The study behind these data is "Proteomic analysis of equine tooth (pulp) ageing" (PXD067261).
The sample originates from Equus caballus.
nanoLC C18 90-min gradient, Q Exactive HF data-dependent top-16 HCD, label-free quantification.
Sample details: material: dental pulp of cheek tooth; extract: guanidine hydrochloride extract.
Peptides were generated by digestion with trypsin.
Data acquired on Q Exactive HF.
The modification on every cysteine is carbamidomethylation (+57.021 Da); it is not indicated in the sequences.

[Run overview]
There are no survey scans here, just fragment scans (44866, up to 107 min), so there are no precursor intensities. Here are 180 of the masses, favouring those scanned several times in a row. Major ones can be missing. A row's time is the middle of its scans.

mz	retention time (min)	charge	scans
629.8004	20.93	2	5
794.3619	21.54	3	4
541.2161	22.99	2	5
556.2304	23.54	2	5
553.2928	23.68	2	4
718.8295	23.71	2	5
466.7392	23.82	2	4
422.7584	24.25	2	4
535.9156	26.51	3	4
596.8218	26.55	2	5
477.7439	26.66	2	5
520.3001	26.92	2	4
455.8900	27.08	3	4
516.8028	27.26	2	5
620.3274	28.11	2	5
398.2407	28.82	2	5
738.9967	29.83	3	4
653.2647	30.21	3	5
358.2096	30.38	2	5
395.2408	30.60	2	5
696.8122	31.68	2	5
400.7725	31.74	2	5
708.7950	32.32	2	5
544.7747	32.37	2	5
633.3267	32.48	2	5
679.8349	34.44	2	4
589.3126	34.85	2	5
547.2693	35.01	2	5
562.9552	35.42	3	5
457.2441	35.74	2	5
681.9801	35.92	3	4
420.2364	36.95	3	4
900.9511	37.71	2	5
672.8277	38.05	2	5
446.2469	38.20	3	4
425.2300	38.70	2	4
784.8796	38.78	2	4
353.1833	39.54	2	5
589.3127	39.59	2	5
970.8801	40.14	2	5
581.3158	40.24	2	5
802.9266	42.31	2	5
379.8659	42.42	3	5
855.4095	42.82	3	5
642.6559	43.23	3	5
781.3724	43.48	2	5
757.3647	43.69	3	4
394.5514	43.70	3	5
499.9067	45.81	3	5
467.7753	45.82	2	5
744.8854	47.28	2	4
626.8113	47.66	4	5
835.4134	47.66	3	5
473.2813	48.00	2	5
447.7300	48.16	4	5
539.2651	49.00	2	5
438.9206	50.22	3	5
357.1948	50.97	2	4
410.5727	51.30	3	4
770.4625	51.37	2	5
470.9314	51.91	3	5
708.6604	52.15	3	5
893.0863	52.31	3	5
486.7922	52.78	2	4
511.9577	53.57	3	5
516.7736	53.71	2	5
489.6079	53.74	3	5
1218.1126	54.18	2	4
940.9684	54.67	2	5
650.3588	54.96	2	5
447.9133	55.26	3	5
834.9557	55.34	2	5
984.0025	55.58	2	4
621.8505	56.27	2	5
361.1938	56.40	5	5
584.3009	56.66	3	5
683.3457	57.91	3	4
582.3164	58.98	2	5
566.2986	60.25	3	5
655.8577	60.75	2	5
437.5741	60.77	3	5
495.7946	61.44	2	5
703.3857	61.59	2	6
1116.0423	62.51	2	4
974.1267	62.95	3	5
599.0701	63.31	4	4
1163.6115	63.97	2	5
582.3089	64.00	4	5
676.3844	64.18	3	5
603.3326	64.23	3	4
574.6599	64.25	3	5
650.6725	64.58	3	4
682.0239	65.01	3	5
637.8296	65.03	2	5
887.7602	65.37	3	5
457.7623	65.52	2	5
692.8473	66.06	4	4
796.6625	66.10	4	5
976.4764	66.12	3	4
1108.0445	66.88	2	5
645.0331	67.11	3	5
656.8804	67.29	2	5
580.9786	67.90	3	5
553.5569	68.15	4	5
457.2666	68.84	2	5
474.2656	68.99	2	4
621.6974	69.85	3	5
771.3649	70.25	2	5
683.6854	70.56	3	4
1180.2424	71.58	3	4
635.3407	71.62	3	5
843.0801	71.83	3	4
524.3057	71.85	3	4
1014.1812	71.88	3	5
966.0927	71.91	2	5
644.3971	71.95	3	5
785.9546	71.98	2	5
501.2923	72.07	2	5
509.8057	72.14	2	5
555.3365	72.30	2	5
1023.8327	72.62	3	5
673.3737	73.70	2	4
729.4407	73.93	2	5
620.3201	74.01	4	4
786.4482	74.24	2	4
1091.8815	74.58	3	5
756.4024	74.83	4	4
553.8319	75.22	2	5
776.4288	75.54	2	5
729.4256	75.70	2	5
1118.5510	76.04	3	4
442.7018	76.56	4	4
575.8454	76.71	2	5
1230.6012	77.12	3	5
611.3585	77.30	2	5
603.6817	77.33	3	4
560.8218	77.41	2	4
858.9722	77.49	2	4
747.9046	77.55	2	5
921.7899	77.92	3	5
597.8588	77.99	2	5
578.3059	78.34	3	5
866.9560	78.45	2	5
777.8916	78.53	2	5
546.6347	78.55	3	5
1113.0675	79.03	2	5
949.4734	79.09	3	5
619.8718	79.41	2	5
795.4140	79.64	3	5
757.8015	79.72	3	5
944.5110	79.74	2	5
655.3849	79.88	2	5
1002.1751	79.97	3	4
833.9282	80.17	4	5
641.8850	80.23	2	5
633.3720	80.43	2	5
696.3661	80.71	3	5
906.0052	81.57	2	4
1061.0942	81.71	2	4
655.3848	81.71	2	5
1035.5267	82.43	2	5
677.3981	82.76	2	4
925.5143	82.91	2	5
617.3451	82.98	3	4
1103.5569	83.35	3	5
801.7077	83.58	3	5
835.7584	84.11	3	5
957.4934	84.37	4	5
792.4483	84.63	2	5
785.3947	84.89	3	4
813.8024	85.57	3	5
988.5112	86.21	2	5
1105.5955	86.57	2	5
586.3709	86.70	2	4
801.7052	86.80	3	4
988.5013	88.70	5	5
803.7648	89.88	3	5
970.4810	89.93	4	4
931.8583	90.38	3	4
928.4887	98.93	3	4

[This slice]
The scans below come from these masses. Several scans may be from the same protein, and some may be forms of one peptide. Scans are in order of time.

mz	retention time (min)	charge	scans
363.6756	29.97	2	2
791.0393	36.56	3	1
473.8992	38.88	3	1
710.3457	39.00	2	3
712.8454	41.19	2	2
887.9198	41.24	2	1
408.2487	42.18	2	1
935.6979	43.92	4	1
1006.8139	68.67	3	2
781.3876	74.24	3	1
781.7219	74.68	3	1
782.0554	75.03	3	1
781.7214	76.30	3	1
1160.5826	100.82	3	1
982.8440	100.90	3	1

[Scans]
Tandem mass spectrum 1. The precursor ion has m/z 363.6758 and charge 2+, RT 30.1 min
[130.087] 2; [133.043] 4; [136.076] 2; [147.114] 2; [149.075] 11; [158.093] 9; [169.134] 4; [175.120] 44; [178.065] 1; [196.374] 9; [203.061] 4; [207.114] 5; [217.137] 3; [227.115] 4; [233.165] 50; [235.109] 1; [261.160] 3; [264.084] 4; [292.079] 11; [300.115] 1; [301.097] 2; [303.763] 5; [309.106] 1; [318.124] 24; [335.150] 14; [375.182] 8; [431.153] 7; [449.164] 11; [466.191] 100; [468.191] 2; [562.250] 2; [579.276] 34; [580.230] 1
Peak identities: 147.114 -> y1 | 261.160 -> y2 | 466.191 -> b5 | 580.230 -> b6 | 130.087 -> y1-NH3 | 136.076 -> imm. Y
Shortlist:
1. TYSGGNK: 0.50
From: ATP binding cassette subfamily A member 17 (ABCA17, A0A3Q2HVP6), if the peptide is right

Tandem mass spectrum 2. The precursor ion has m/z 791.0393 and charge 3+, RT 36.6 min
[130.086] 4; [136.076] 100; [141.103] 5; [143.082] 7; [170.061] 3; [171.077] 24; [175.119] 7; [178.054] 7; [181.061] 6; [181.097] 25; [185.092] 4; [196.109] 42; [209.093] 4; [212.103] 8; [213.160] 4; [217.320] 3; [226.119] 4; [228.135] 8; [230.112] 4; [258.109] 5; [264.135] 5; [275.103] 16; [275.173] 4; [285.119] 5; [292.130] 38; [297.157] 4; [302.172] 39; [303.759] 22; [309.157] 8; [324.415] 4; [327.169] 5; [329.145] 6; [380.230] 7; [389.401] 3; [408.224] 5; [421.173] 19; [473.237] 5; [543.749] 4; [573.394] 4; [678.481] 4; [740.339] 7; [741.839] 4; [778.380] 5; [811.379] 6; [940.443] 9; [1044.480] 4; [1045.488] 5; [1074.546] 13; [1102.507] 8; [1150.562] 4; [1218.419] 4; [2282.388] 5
Peak identities: 275.173 -> y3 | 740.339 -> y7 | 811.379 -> y8 | 1045.488 -> y10 | 1102.507 -> y11 | 940.443 -> y19++ | 292.130 -> b2 | 421.173 -> b3 | 130.086 -> y1-NH3 | 275.103 -> b2-NH3 | 264.135 -> a2 | 212.103 -> int. AAS-H2O | 226.119 -> int. AGP | 230.112 -> int. AAS | 309.157 -> int. PPN | 329.145 -> int. QEA | 408.224 -> int. PPNV | 136.076 -> imm. Y
Shortlist:
1. YQEAPPNVANNAGPHAASCFGAK: 0.90
From: Catenin delta 1 (CTNND1, A0A3Q2KZ20)

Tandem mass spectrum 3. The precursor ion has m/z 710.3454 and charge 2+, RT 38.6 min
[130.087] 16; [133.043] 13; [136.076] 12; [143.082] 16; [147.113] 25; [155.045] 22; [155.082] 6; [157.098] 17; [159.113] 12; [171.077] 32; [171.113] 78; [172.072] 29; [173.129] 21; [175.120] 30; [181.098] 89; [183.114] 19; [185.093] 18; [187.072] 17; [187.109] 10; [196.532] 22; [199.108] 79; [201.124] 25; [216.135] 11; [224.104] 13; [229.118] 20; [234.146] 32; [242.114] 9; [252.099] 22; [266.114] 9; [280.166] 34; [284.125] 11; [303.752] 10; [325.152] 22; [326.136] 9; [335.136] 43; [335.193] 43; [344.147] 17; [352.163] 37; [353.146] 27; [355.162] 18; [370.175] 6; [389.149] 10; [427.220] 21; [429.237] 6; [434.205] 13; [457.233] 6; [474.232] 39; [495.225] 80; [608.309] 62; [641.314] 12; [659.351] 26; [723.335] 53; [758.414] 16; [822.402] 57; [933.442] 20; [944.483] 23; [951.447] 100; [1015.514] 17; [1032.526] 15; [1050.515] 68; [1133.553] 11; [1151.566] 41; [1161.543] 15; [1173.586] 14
Peak identities: 147.113 -> y1 | 234.146 -> y2 | 335.193 -> y3 | 495.225 -> y4 | 608.309 -> y5 | 723.335 -> y6 | 822.402 -> y7 | 951.447 -> y8 | 1050.515 -> y9 | 1151.566 -> y10 | 172.072 -> b2 | 370.175 -> b4 | 130.087 -> y1-NH3 | 216.135 -> y2-H2O | 933.442 -> y8-H2O | 1133.553 -> y10-H2O | 155.045 -> b2-NH3 | 252.099 -> b3-NH3 | 352.163 -> b4-H2O | 353.146 -> b4-NH3 | 171.113 -> int. PT-CO | 173.129 -> int. TV-CO | 181.098 -> int. PT-H2O | 183.114 -> int. TV-H2O | 199.108 -> int. PT | 201.124 -> int. TV | 229.118 -> int. VE | 326.136 -> int. EVD-H2O | 344.147 -> int. EVD | 389.149 -> int. DLC | 427.220 -> int. PTVE | 429.237 -> int. TVEV | 457.233 -> int. EVDL | 641.314 -> int. PTVEVD | 133.043 -> imm. C(cam)
Shortlist:
1. GNPTVEVDLCTSK: 0.99
From: phosphopyruvate hydratase (ENO1, A0A3Q2IEM4)

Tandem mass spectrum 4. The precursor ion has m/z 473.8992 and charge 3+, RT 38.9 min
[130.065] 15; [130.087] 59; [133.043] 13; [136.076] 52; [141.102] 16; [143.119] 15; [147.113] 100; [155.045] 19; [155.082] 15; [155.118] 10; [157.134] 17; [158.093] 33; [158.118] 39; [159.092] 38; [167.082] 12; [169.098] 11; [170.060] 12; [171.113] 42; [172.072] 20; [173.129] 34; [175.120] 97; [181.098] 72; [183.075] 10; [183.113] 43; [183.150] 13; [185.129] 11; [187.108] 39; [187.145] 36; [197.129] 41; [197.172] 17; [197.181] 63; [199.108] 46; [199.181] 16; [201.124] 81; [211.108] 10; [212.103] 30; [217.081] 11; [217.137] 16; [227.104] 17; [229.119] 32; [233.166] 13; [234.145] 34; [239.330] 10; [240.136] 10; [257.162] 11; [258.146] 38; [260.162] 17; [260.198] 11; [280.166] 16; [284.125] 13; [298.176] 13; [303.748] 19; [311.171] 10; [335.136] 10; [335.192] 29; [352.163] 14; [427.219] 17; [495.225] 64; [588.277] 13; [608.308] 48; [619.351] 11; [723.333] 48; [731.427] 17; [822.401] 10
The same neutral mass as scan 3, in a different charge state and at about the same time. Recurring here: scan 3's b2, y1, y2, y3, y4, y5, y6 and y7.
Peak identities: 147.113 -> y1 | 234.145 -> y2 | 335.192 -> y3 | 495.225 -> y4 | 608.308 -> y5 | 723.333 -> y6 | 822.401 -> y7 | 172.072 -> b2 | 130.087 -> y1-NH3 | 155.045 -> b2-NH3 | 352.163 -> b4-H2O | 280.166 -> int. PTV-H2O | 298.176 -> int. PTV | 427.219 -> int. PTVE | 133.043 -> imm. C(cam)
Shortlist:
1. GNPTVEVDLCTSK: 0.99
From: phosphopyruvate hydratase (ENO1, A0A3Q2IEM4)

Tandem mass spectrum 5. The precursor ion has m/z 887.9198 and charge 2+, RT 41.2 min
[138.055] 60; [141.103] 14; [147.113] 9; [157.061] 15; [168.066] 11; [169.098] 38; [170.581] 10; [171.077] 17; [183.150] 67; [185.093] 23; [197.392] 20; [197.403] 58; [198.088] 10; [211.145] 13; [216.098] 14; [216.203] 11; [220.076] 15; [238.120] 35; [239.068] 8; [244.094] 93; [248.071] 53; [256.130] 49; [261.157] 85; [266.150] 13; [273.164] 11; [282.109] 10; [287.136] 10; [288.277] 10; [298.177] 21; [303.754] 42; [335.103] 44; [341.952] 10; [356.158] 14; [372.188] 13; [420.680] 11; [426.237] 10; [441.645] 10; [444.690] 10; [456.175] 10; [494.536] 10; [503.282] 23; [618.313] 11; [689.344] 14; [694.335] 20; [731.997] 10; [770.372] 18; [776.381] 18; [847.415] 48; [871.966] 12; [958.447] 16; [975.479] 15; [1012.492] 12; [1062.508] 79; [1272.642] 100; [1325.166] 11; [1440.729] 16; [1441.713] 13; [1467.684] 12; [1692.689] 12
Peak identities: 147.113 -> y1 | 261.157 -> y2 | 503.282 -> y4 | 618.313 -> y5 | 689.344 -> y6 | 776.381 -> y7 | 847.415 -> y8 | 975.479 -> y9 | 1062.508 -> y10 | 1272.642 -> y12 | 1440.729 -> y14 | 248.071 -> b2 | 335.103 -> b3 | 372.188 -> y3-H2O | 958.447 -> y9-NH3 | 220.076 -> a2 | 238.120 -> int. SPA-H2O | 256.130 -> int. SPA | 266.150 -> int. PAP | 287.136 -> int. SQA | 298.177 -> int. PLS | 426.237 -> int. PLSQ
Shortlist:
1. SCSPAPLSQASADLENK: 0.99
From: RING-type E3 ubiquitin transferase (TRIM25, F6TYY3)

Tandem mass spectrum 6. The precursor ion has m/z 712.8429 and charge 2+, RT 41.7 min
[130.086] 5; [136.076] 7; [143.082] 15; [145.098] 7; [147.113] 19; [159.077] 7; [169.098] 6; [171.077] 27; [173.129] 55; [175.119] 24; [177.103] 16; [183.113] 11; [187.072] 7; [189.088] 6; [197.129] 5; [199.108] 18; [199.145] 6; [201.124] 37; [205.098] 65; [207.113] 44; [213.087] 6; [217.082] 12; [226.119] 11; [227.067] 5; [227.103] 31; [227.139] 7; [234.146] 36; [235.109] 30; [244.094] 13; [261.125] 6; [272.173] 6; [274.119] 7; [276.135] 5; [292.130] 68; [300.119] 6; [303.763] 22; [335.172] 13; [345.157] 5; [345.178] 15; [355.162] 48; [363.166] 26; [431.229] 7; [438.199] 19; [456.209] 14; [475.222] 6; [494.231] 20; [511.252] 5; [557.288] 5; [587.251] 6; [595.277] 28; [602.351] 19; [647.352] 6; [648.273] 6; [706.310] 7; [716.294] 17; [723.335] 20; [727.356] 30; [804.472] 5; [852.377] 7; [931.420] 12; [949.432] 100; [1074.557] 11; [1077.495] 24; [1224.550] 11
Peak identities: 147.113 -> y1 | 234.146 -> y2 | 494.231 -> y4 | 595.277 -> y5 | 723.335 -> y6 | 852.377 -> y7 | 949.432 -> y8 | 475.222 -> y8++ | 1077.495 -> y10 | 1224.550 -> y11 | 201.124 -> b2 | 130.086 -> y1-NH3 | 345.178 -> y3-H2O | 706.310 -> y6-NH3 | 931.420 -> y8-H2O | 183.113 -> b2-H2O | 173.129 -> a2 | 226.119 -> int. GAP | 274.119 -> int. SFG-H2O | 276.135 -> int. FGA | 292.130 -> int. SFG | 355.162 -> int. PEQ | 363.166 -> int. SFGA | 456.209 -> int. PEQT | 587.251 -> int. PEQTM | 716.294 -> int. PEQTME
Shortlist:
1. ISFGAPEQTMESK: 0.99
From: RING-type E3 ubiquitin transferase (TRIM25, F6TYY3)

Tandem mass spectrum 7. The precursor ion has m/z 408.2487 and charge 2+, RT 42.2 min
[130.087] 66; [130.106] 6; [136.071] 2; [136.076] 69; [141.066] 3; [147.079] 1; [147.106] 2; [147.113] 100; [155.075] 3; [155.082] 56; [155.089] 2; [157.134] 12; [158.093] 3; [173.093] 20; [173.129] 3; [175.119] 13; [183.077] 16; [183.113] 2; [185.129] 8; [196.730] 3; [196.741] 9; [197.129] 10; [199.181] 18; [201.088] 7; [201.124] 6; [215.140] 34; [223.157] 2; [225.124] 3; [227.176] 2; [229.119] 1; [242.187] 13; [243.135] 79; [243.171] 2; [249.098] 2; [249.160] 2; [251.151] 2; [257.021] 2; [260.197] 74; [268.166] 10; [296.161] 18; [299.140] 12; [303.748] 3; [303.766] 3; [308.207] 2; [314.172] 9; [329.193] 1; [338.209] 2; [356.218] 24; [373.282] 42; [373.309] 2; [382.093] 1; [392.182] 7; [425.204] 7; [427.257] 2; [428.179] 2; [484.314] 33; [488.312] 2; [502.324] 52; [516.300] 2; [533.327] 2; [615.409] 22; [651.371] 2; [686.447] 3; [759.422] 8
Peak identities: 147.113 -> y1 | 260.197 -> y2 | 373.282 -> y3 | 502.324 -> y4 | 615.409 -> y5 | 308.207 -> y5++ | 686.447 -> y6 | 201.088 -> b2 | 314.172 -> b3 | 130.087 -> y1-NH3 | 242.187 -> y2-H2O | 243.171 -> y2-NH3 | 484.314 -> y4-H2O | 183.077 -> b2-H2O | 296.161 -> b3-H2O | 425.204 -> b4-H2O | 651.371 -> b6-H2O | 173.093 -> a2 | 157.134 -> int. AL-CO | 185.129 -> int. AL | 199.181 -> int. LL-CO | 215.140 -> int. LE-CO | 225.124 -> int. LE-H2O | 227.176 -> int. LL | 243.135 -> int. LE | 338.209 -> int. LEL-H2O | 356.218 -> int. LEL | 427.257 -> int. ALEL
Shortlist:
1. EALELLK: 0.95
From: phosphopyruvate hydratase (ENO1, A0A3Q2IEM4)

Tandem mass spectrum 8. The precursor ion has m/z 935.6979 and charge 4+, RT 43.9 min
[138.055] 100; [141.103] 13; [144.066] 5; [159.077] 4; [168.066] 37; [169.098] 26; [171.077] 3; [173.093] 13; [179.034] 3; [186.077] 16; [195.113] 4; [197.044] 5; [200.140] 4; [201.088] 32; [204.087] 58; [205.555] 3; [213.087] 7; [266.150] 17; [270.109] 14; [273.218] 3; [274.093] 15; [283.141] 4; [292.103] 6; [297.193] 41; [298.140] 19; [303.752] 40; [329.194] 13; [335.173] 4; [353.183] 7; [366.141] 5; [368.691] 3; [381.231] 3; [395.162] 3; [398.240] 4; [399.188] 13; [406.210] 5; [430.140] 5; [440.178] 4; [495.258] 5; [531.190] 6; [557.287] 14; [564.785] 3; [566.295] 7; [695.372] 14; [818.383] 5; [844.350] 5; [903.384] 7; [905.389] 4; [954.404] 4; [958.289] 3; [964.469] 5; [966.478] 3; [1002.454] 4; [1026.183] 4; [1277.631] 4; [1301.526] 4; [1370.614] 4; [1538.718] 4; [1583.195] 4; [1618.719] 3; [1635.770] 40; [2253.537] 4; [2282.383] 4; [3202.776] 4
Peak identities: 557.287 -> y4 | 903.384 -> y7 | 1002.454 -> y8 | 1370.614 -> y12 | 1538.718 -> y14 | 1635.770 -> y15 | 818.383 -> y15++ | 966.478 -> y18++ | 201.088 -> b2 | 844.350 -> b8 | 1618.719 -> y15-NH3 | 173.093 -> a2
Shortlist:
1. EALPDGCTPPASAAAPAETPAKPPAPAAEVACDHCLK at M+1: 0.90
From: RING-type E3 ubiquitin transferase (TRIM25, F6TYY3)

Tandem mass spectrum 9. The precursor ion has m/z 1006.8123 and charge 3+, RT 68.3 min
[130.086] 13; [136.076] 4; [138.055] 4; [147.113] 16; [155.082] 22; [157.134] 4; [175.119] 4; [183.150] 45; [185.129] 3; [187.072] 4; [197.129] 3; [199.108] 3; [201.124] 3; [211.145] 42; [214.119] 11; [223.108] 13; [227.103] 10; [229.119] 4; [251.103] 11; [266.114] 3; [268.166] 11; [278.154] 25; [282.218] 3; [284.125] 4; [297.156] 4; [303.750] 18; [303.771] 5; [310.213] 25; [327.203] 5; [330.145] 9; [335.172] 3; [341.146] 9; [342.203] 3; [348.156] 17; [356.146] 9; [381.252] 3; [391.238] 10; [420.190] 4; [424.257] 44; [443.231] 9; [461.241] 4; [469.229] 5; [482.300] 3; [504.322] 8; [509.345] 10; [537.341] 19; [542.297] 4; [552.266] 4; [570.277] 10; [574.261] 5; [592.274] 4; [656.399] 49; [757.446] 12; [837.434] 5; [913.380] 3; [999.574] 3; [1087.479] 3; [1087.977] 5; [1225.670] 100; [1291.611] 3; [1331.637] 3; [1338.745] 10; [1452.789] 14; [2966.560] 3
Peak identities: 147.113 -> y1 | 268.166 -> y4++ | 1291.611 -> y21++ | 341.146 -> b5++ | 130.086 -> y1-NH3 | 342.203 -> int. EVL | 136.076 -> imm. Y
Shortlist:
1. KFCNMRNLSHTECNEVLEGYIFQK at M+1: 0.35
2. AESGLGEPELQGYSAYSVSACRLRCEK at M+1: 0.10
The evidence is split between these peptides.
From: ATP binding cassette subfamily A member 17 (ABCA17, A0A3Q2HVP6), if the peptide is right

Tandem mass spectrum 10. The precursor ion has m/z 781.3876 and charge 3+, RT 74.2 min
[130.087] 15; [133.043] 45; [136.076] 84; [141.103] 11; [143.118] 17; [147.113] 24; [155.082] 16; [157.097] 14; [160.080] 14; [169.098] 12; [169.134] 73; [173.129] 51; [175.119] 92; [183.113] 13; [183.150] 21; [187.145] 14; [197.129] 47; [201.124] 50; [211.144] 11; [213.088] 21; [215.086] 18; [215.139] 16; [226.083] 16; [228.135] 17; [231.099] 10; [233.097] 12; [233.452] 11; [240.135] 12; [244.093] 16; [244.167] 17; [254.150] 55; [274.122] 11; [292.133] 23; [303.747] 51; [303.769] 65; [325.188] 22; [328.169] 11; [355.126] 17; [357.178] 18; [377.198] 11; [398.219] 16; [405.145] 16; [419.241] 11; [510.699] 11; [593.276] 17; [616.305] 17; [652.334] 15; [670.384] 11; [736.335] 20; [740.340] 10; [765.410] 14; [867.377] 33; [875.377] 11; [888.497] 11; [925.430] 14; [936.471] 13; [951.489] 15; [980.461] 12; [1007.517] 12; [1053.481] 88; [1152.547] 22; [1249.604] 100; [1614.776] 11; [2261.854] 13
Peak identities: 175.119 -> y1 | 377.198 -> y3 | 593.276 -> y5 | 740.340 -> y6 | 925.430 -> y8 | 1053.481 -> y10 | 1152.547 -> y11 | 1249.604 -> y12 | 736.335 -> b6 | 867.377 -> b7 | 980.461 -> b8 | 616.305 -> y12-H2O++ | 228.135 -> int. VGA | 254.150 -> int. PVG | 325.188 -> int. PVGA | 405.145 -> int. M[Oxidation]QE
Shortlist:
1. LAM[Oxidation]QEFMILPVGAANFSEAMR: 0.95
From: phosphopyruvate hydratase (ENO1, A0A3Q2IEM4)

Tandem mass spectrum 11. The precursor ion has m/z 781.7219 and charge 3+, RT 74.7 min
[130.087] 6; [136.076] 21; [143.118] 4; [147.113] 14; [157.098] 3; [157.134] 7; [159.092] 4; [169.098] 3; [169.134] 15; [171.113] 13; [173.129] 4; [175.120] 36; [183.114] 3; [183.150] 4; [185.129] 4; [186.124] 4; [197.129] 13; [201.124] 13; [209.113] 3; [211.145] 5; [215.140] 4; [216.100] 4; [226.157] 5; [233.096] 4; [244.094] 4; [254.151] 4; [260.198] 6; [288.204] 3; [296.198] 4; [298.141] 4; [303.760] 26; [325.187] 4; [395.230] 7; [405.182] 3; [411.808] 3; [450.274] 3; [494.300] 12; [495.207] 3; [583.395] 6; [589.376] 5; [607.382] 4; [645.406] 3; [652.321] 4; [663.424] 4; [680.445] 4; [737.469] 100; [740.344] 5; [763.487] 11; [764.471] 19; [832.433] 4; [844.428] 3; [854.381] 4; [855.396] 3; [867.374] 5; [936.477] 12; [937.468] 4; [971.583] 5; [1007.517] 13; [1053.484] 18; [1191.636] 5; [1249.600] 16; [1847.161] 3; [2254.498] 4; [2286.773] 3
Peak identities: 175.120 -> y1 | 740.344 -> y6 | 854.381 -> y7 | 1053.484 -> y10 | 1249.600 -> y12 | 185.129 -> b2 | 867.374 -> b7 | 157.134 -> a2
Shortlist:
1. LAMQEFM[Oxidation]ILPVGAANFSEAMR at M+1: 0.50
2. LAM[Oxidation]QEFMILPVGAANFSEAMR at M+1: 0.35
Localization is not certain.
From: phosphopyruvate hydratase (ENO1, A0A3Q2IEM4)

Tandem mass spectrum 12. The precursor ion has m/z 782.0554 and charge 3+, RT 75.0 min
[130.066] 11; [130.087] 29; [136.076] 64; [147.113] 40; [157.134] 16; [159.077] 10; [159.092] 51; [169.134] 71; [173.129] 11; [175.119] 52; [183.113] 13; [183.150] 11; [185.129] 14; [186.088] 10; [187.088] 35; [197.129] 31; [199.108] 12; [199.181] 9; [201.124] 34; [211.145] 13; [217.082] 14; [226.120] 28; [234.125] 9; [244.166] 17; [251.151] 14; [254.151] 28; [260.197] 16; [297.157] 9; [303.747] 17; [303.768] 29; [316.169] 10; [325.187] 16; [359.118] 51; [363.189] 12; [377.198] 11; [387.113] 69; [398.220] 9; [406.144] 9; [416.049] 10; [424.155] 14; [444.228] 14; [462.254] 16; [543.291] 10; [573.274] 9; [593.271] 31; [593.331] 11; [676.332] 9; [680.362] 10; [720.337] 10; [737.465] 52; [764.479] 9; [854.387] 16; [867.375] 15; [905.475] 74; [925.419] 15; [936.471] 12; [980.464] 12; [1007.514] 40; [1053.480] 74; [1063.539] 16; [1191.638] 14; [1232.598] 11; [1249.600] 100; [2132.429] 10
Peak identities: 175.119 -> y1 | 377.198 -> y3 | 593.271 -> y5 | 854.387 -> y7 | 925.419 -> y8 | 1053.480 -> y10 | 1249.600 -> y12 | 676.332 -> y18+++ | 185.129 -> b2 | 316.169 -> b3 | 444.228 -> b4 | 573.274 -> b5 | 720.337 -> b6 | 867.375 -> b7 | 980.464 -> b8 | 157.134 -> a2 | 254.151 -> int. PVG | 325.187 -> int. PVGA | 406.144 -> int. EFM[Oxidation]-H2O | 424.155 -> int. EFM[Oxidation]
Shortlist:
1. LAMQEFM[Oxidation]ILPVGAANFSEAMR at M+2: 0.99
From: phosphopyruvate hydratase (ENO1, A0A3Q2IEM4)

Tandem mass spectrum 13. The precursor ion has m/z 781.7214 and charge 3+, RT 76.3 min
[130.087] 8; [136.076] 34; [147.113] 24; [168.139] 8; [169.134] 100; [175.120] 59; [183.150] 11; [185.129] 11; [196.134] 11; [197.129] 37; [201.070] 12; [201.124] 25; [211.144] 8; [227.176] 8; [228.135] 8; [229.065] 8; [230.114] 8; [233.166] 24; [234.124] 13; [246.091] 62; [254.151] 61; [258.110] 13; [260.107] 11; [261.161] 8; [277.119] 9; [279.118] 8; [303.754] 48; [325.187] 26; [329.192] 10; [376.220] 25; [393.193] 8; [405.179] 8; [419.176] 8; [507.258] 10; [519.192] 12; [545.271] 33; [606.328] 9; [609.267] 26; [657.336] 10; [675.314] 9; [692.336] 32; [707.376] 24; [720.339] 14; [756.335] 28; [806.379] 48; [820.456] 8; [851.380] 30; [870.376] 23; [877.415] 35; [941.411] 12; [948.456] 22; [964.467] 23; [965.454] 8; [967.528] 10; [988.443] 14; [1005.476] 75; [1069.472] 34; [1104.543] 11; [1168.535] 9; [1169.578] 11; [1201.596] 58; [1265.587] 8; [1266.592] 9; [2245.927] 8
Peak identities: 175.120 -> y1 | 393.193 -> y3 | 609.267 -> y5 | 756.335 -> y6 | 870.376 -> y7 | 941.411 -> y8 | 1069.472 -> y10 | 1168.535 -> y11 | 1265.587 -> y12 | 185.129 -> b2 | 720.339 -> b6 | 851.380 -> b7 | 964.467 -> b8 | 329.192 -> y3-CH4SO | 545.271 -> y5-CH4SO | 692.336 -> y6-CH4SO | 806.379 -> y7-CH4SO | 877.415 -> y8-CH4SO | 948.456 -> y9-CH4SO | 1104.543 -> y11-CH4SO | 1201.596 -> y12-CH4SO | 1005.476 -> y18-NH3++ | 228.135 -> int. VGA | 254.151 -> int. PVG | 325.187 -> int. PVGA | 405.179 -> int. QEF | 1266.592 -> y12 M+1
Shortlist:
1. LAMQEFMILPVGAANFSEAM[Oxidation]R at M+1: 0.99
From: phosphopyruvate hydratase (ENO1, A0A3Q2IEM4)

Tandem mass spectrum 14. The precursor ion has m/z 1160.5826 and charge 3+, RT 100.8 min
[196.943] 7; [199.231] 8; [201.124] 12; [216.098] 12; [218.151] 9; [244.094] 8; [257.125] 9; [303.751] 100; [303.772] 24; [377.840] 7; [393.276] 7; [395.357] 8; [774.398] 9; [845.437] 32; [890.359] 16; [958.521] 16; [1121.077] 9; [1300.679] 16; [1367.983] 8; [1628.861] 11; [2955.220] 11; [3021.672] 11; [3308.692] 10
Peak identities: 218.151 -> y2 | 774.398 -> y7 | 845.437 -> y8 | 958.521 -> y9 | 1300.679 -> y12 | 1628.861 -> y15 | 257.125 -> b2 | 201.124 -> y2-NH3 | 890.359 -> b8-NH3
Shortlist:
1. QQSSSQNFSEDTVVSILNTINEVIAENLEAAK at M+1: 0.55
From: Catenin delta 1 (CTNND1, A0A3Q2KZ20), if the peptide is right

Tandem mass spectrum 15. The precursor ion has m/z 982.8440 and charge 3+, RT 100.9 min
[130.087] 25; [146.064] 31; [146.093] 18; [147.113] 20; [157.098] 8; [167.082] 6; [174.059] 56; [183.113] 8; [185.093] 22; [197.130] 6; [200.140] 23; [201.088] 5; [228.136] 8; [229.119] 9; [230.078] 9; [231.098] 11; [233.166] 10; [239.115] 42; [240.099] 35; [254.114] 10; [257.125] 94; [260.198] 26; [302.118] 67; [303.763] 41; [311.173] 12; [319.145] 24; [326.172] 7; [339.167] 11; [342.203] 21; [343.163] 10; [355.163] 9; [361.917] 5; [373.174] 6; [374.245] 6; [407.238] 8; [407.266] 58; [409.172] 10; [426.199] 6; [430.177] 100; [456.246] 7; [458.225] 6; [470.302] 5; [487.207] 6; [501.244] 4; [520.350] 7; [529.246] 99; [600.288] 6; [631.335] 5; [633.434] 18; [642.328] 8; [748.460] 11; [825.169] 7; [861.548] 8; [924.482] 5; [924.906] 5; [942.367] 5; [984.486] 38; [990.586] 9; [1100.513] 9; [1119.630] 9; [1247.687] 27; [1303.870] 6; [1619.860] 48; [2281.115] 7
Peak identities: 147.113 -> y1 | 260.198 -> y2 | 407.266 -> y3 | 520.350 -> y4 | 633.434 -> y5 | 748.460 -> y6 | 861.548 -> y7 | 990.586 -> y8 | 1119.630 -> y9 | 1247.687 -> y11 | 1619.860 -> y15 | 174.059 -> b1 | 302.118 -> b2 | 430.177 -> b3 | 529.246 -> b4 | 642.328 -> b5 | 984.486 -> b8 | 130.087 -> y1-NH3 | 146.064 -> a1 | 157.098 -> int. PS-CO | 167.082 -> int. PS-H2O | 185.093 -> int. PS | 200.140 -> int. QV-CO | 201.088 -> int. AE | 228.136 -> int. QV | 229.119 -> int. LD | 230.078 -> int. DN | 231.098 -> int. TE | 257.125 -> int. QQ | 342.203 -> int. IDL | 343.163 -> int. LDN | 373.174 -> int. PSST | 374.245 -> int. LIF | 456.246 -> int. QVLD | 458.225 -> int. NLTE | 487.207 -> int. EEID
Shortlist:
1. [Acetyl]-MQQVLDNLTELPSSTGAEEIDLIFLK: 0.99
From: Protein associated with LIN7 2, MAGUK p55 family member (PALS2, A0A9L0TEQ0)

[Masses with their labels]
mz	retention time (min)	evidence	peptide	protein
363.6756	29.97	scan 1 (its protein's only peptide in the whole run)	TYSGGNK (only a guess)	ABCA17, if the peptide is right (rests on one peptide)
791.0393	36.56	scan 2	YQEAPPNVANNAGPHAASCFGAK	CTNND1
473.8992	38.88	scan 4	GNPTVEVDLCTSK	ENO1
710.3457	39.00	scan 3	GNPTVEVDLCTSK	ENO1
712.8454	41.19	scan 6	ISFGAPEQTMESK	TRIM25
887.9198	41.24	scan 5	SCSPAPLSQASADLENK	TRIM25
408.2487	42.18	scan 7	EALELLK	ENO1
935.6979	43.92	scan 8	EALPDGCTPPASAAAPAETPAKPPAPAAEVACDHCLK at M+1	TRIM25
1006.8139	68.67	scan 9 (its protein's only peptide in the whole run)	KFCNMRNLSHTECNEVLEGYIFQK at M+1 (only a guess)	ABCA17, if the peptide is right (rests on one peptide)
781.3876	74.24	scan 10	LAM[Oxidation]QEFMILPVGAANFSEAMR	ENO1
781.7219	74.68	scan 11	LAMQEFM[Oxidation]ILPVGAANFSEAMR at M+1 (site uncertain)	ENO1
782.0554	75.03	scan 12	LAMQEFM[Oxidation]ILPVGAANFSEAMR at M+2	ENO1
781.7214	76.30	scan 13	LAMQEFMILPVGAANFSEAM[Oxidation]R at M+1	ENO1
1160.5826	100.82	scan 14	QQSSSQNFSEDTVVSILNTINEVIAENLEAAK at M+1 (uncertain)	CTNND1, if the peptide is right
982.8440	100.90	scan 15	[Acetyl]-MQQVLDNLTELPSSTGAEEIDLIFLK	PALS2

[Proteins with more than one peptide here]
- Scans 3, 4, 7, 10, 11, 12 and 13: 3 peptides of phosphopyruvate hydratase (ENO1, A0A3Q2IEM4). These scans cover residues 139-151, 286-306 and 345-351 of its 557 residues.
- Scans 5, 6 and 8: 3 peptides of RING-type E3 ubiquitin transferase (TRIM25, F6TYY3). These scans cover residues 84-120, 193-209 and 411-423 of its 637 residues.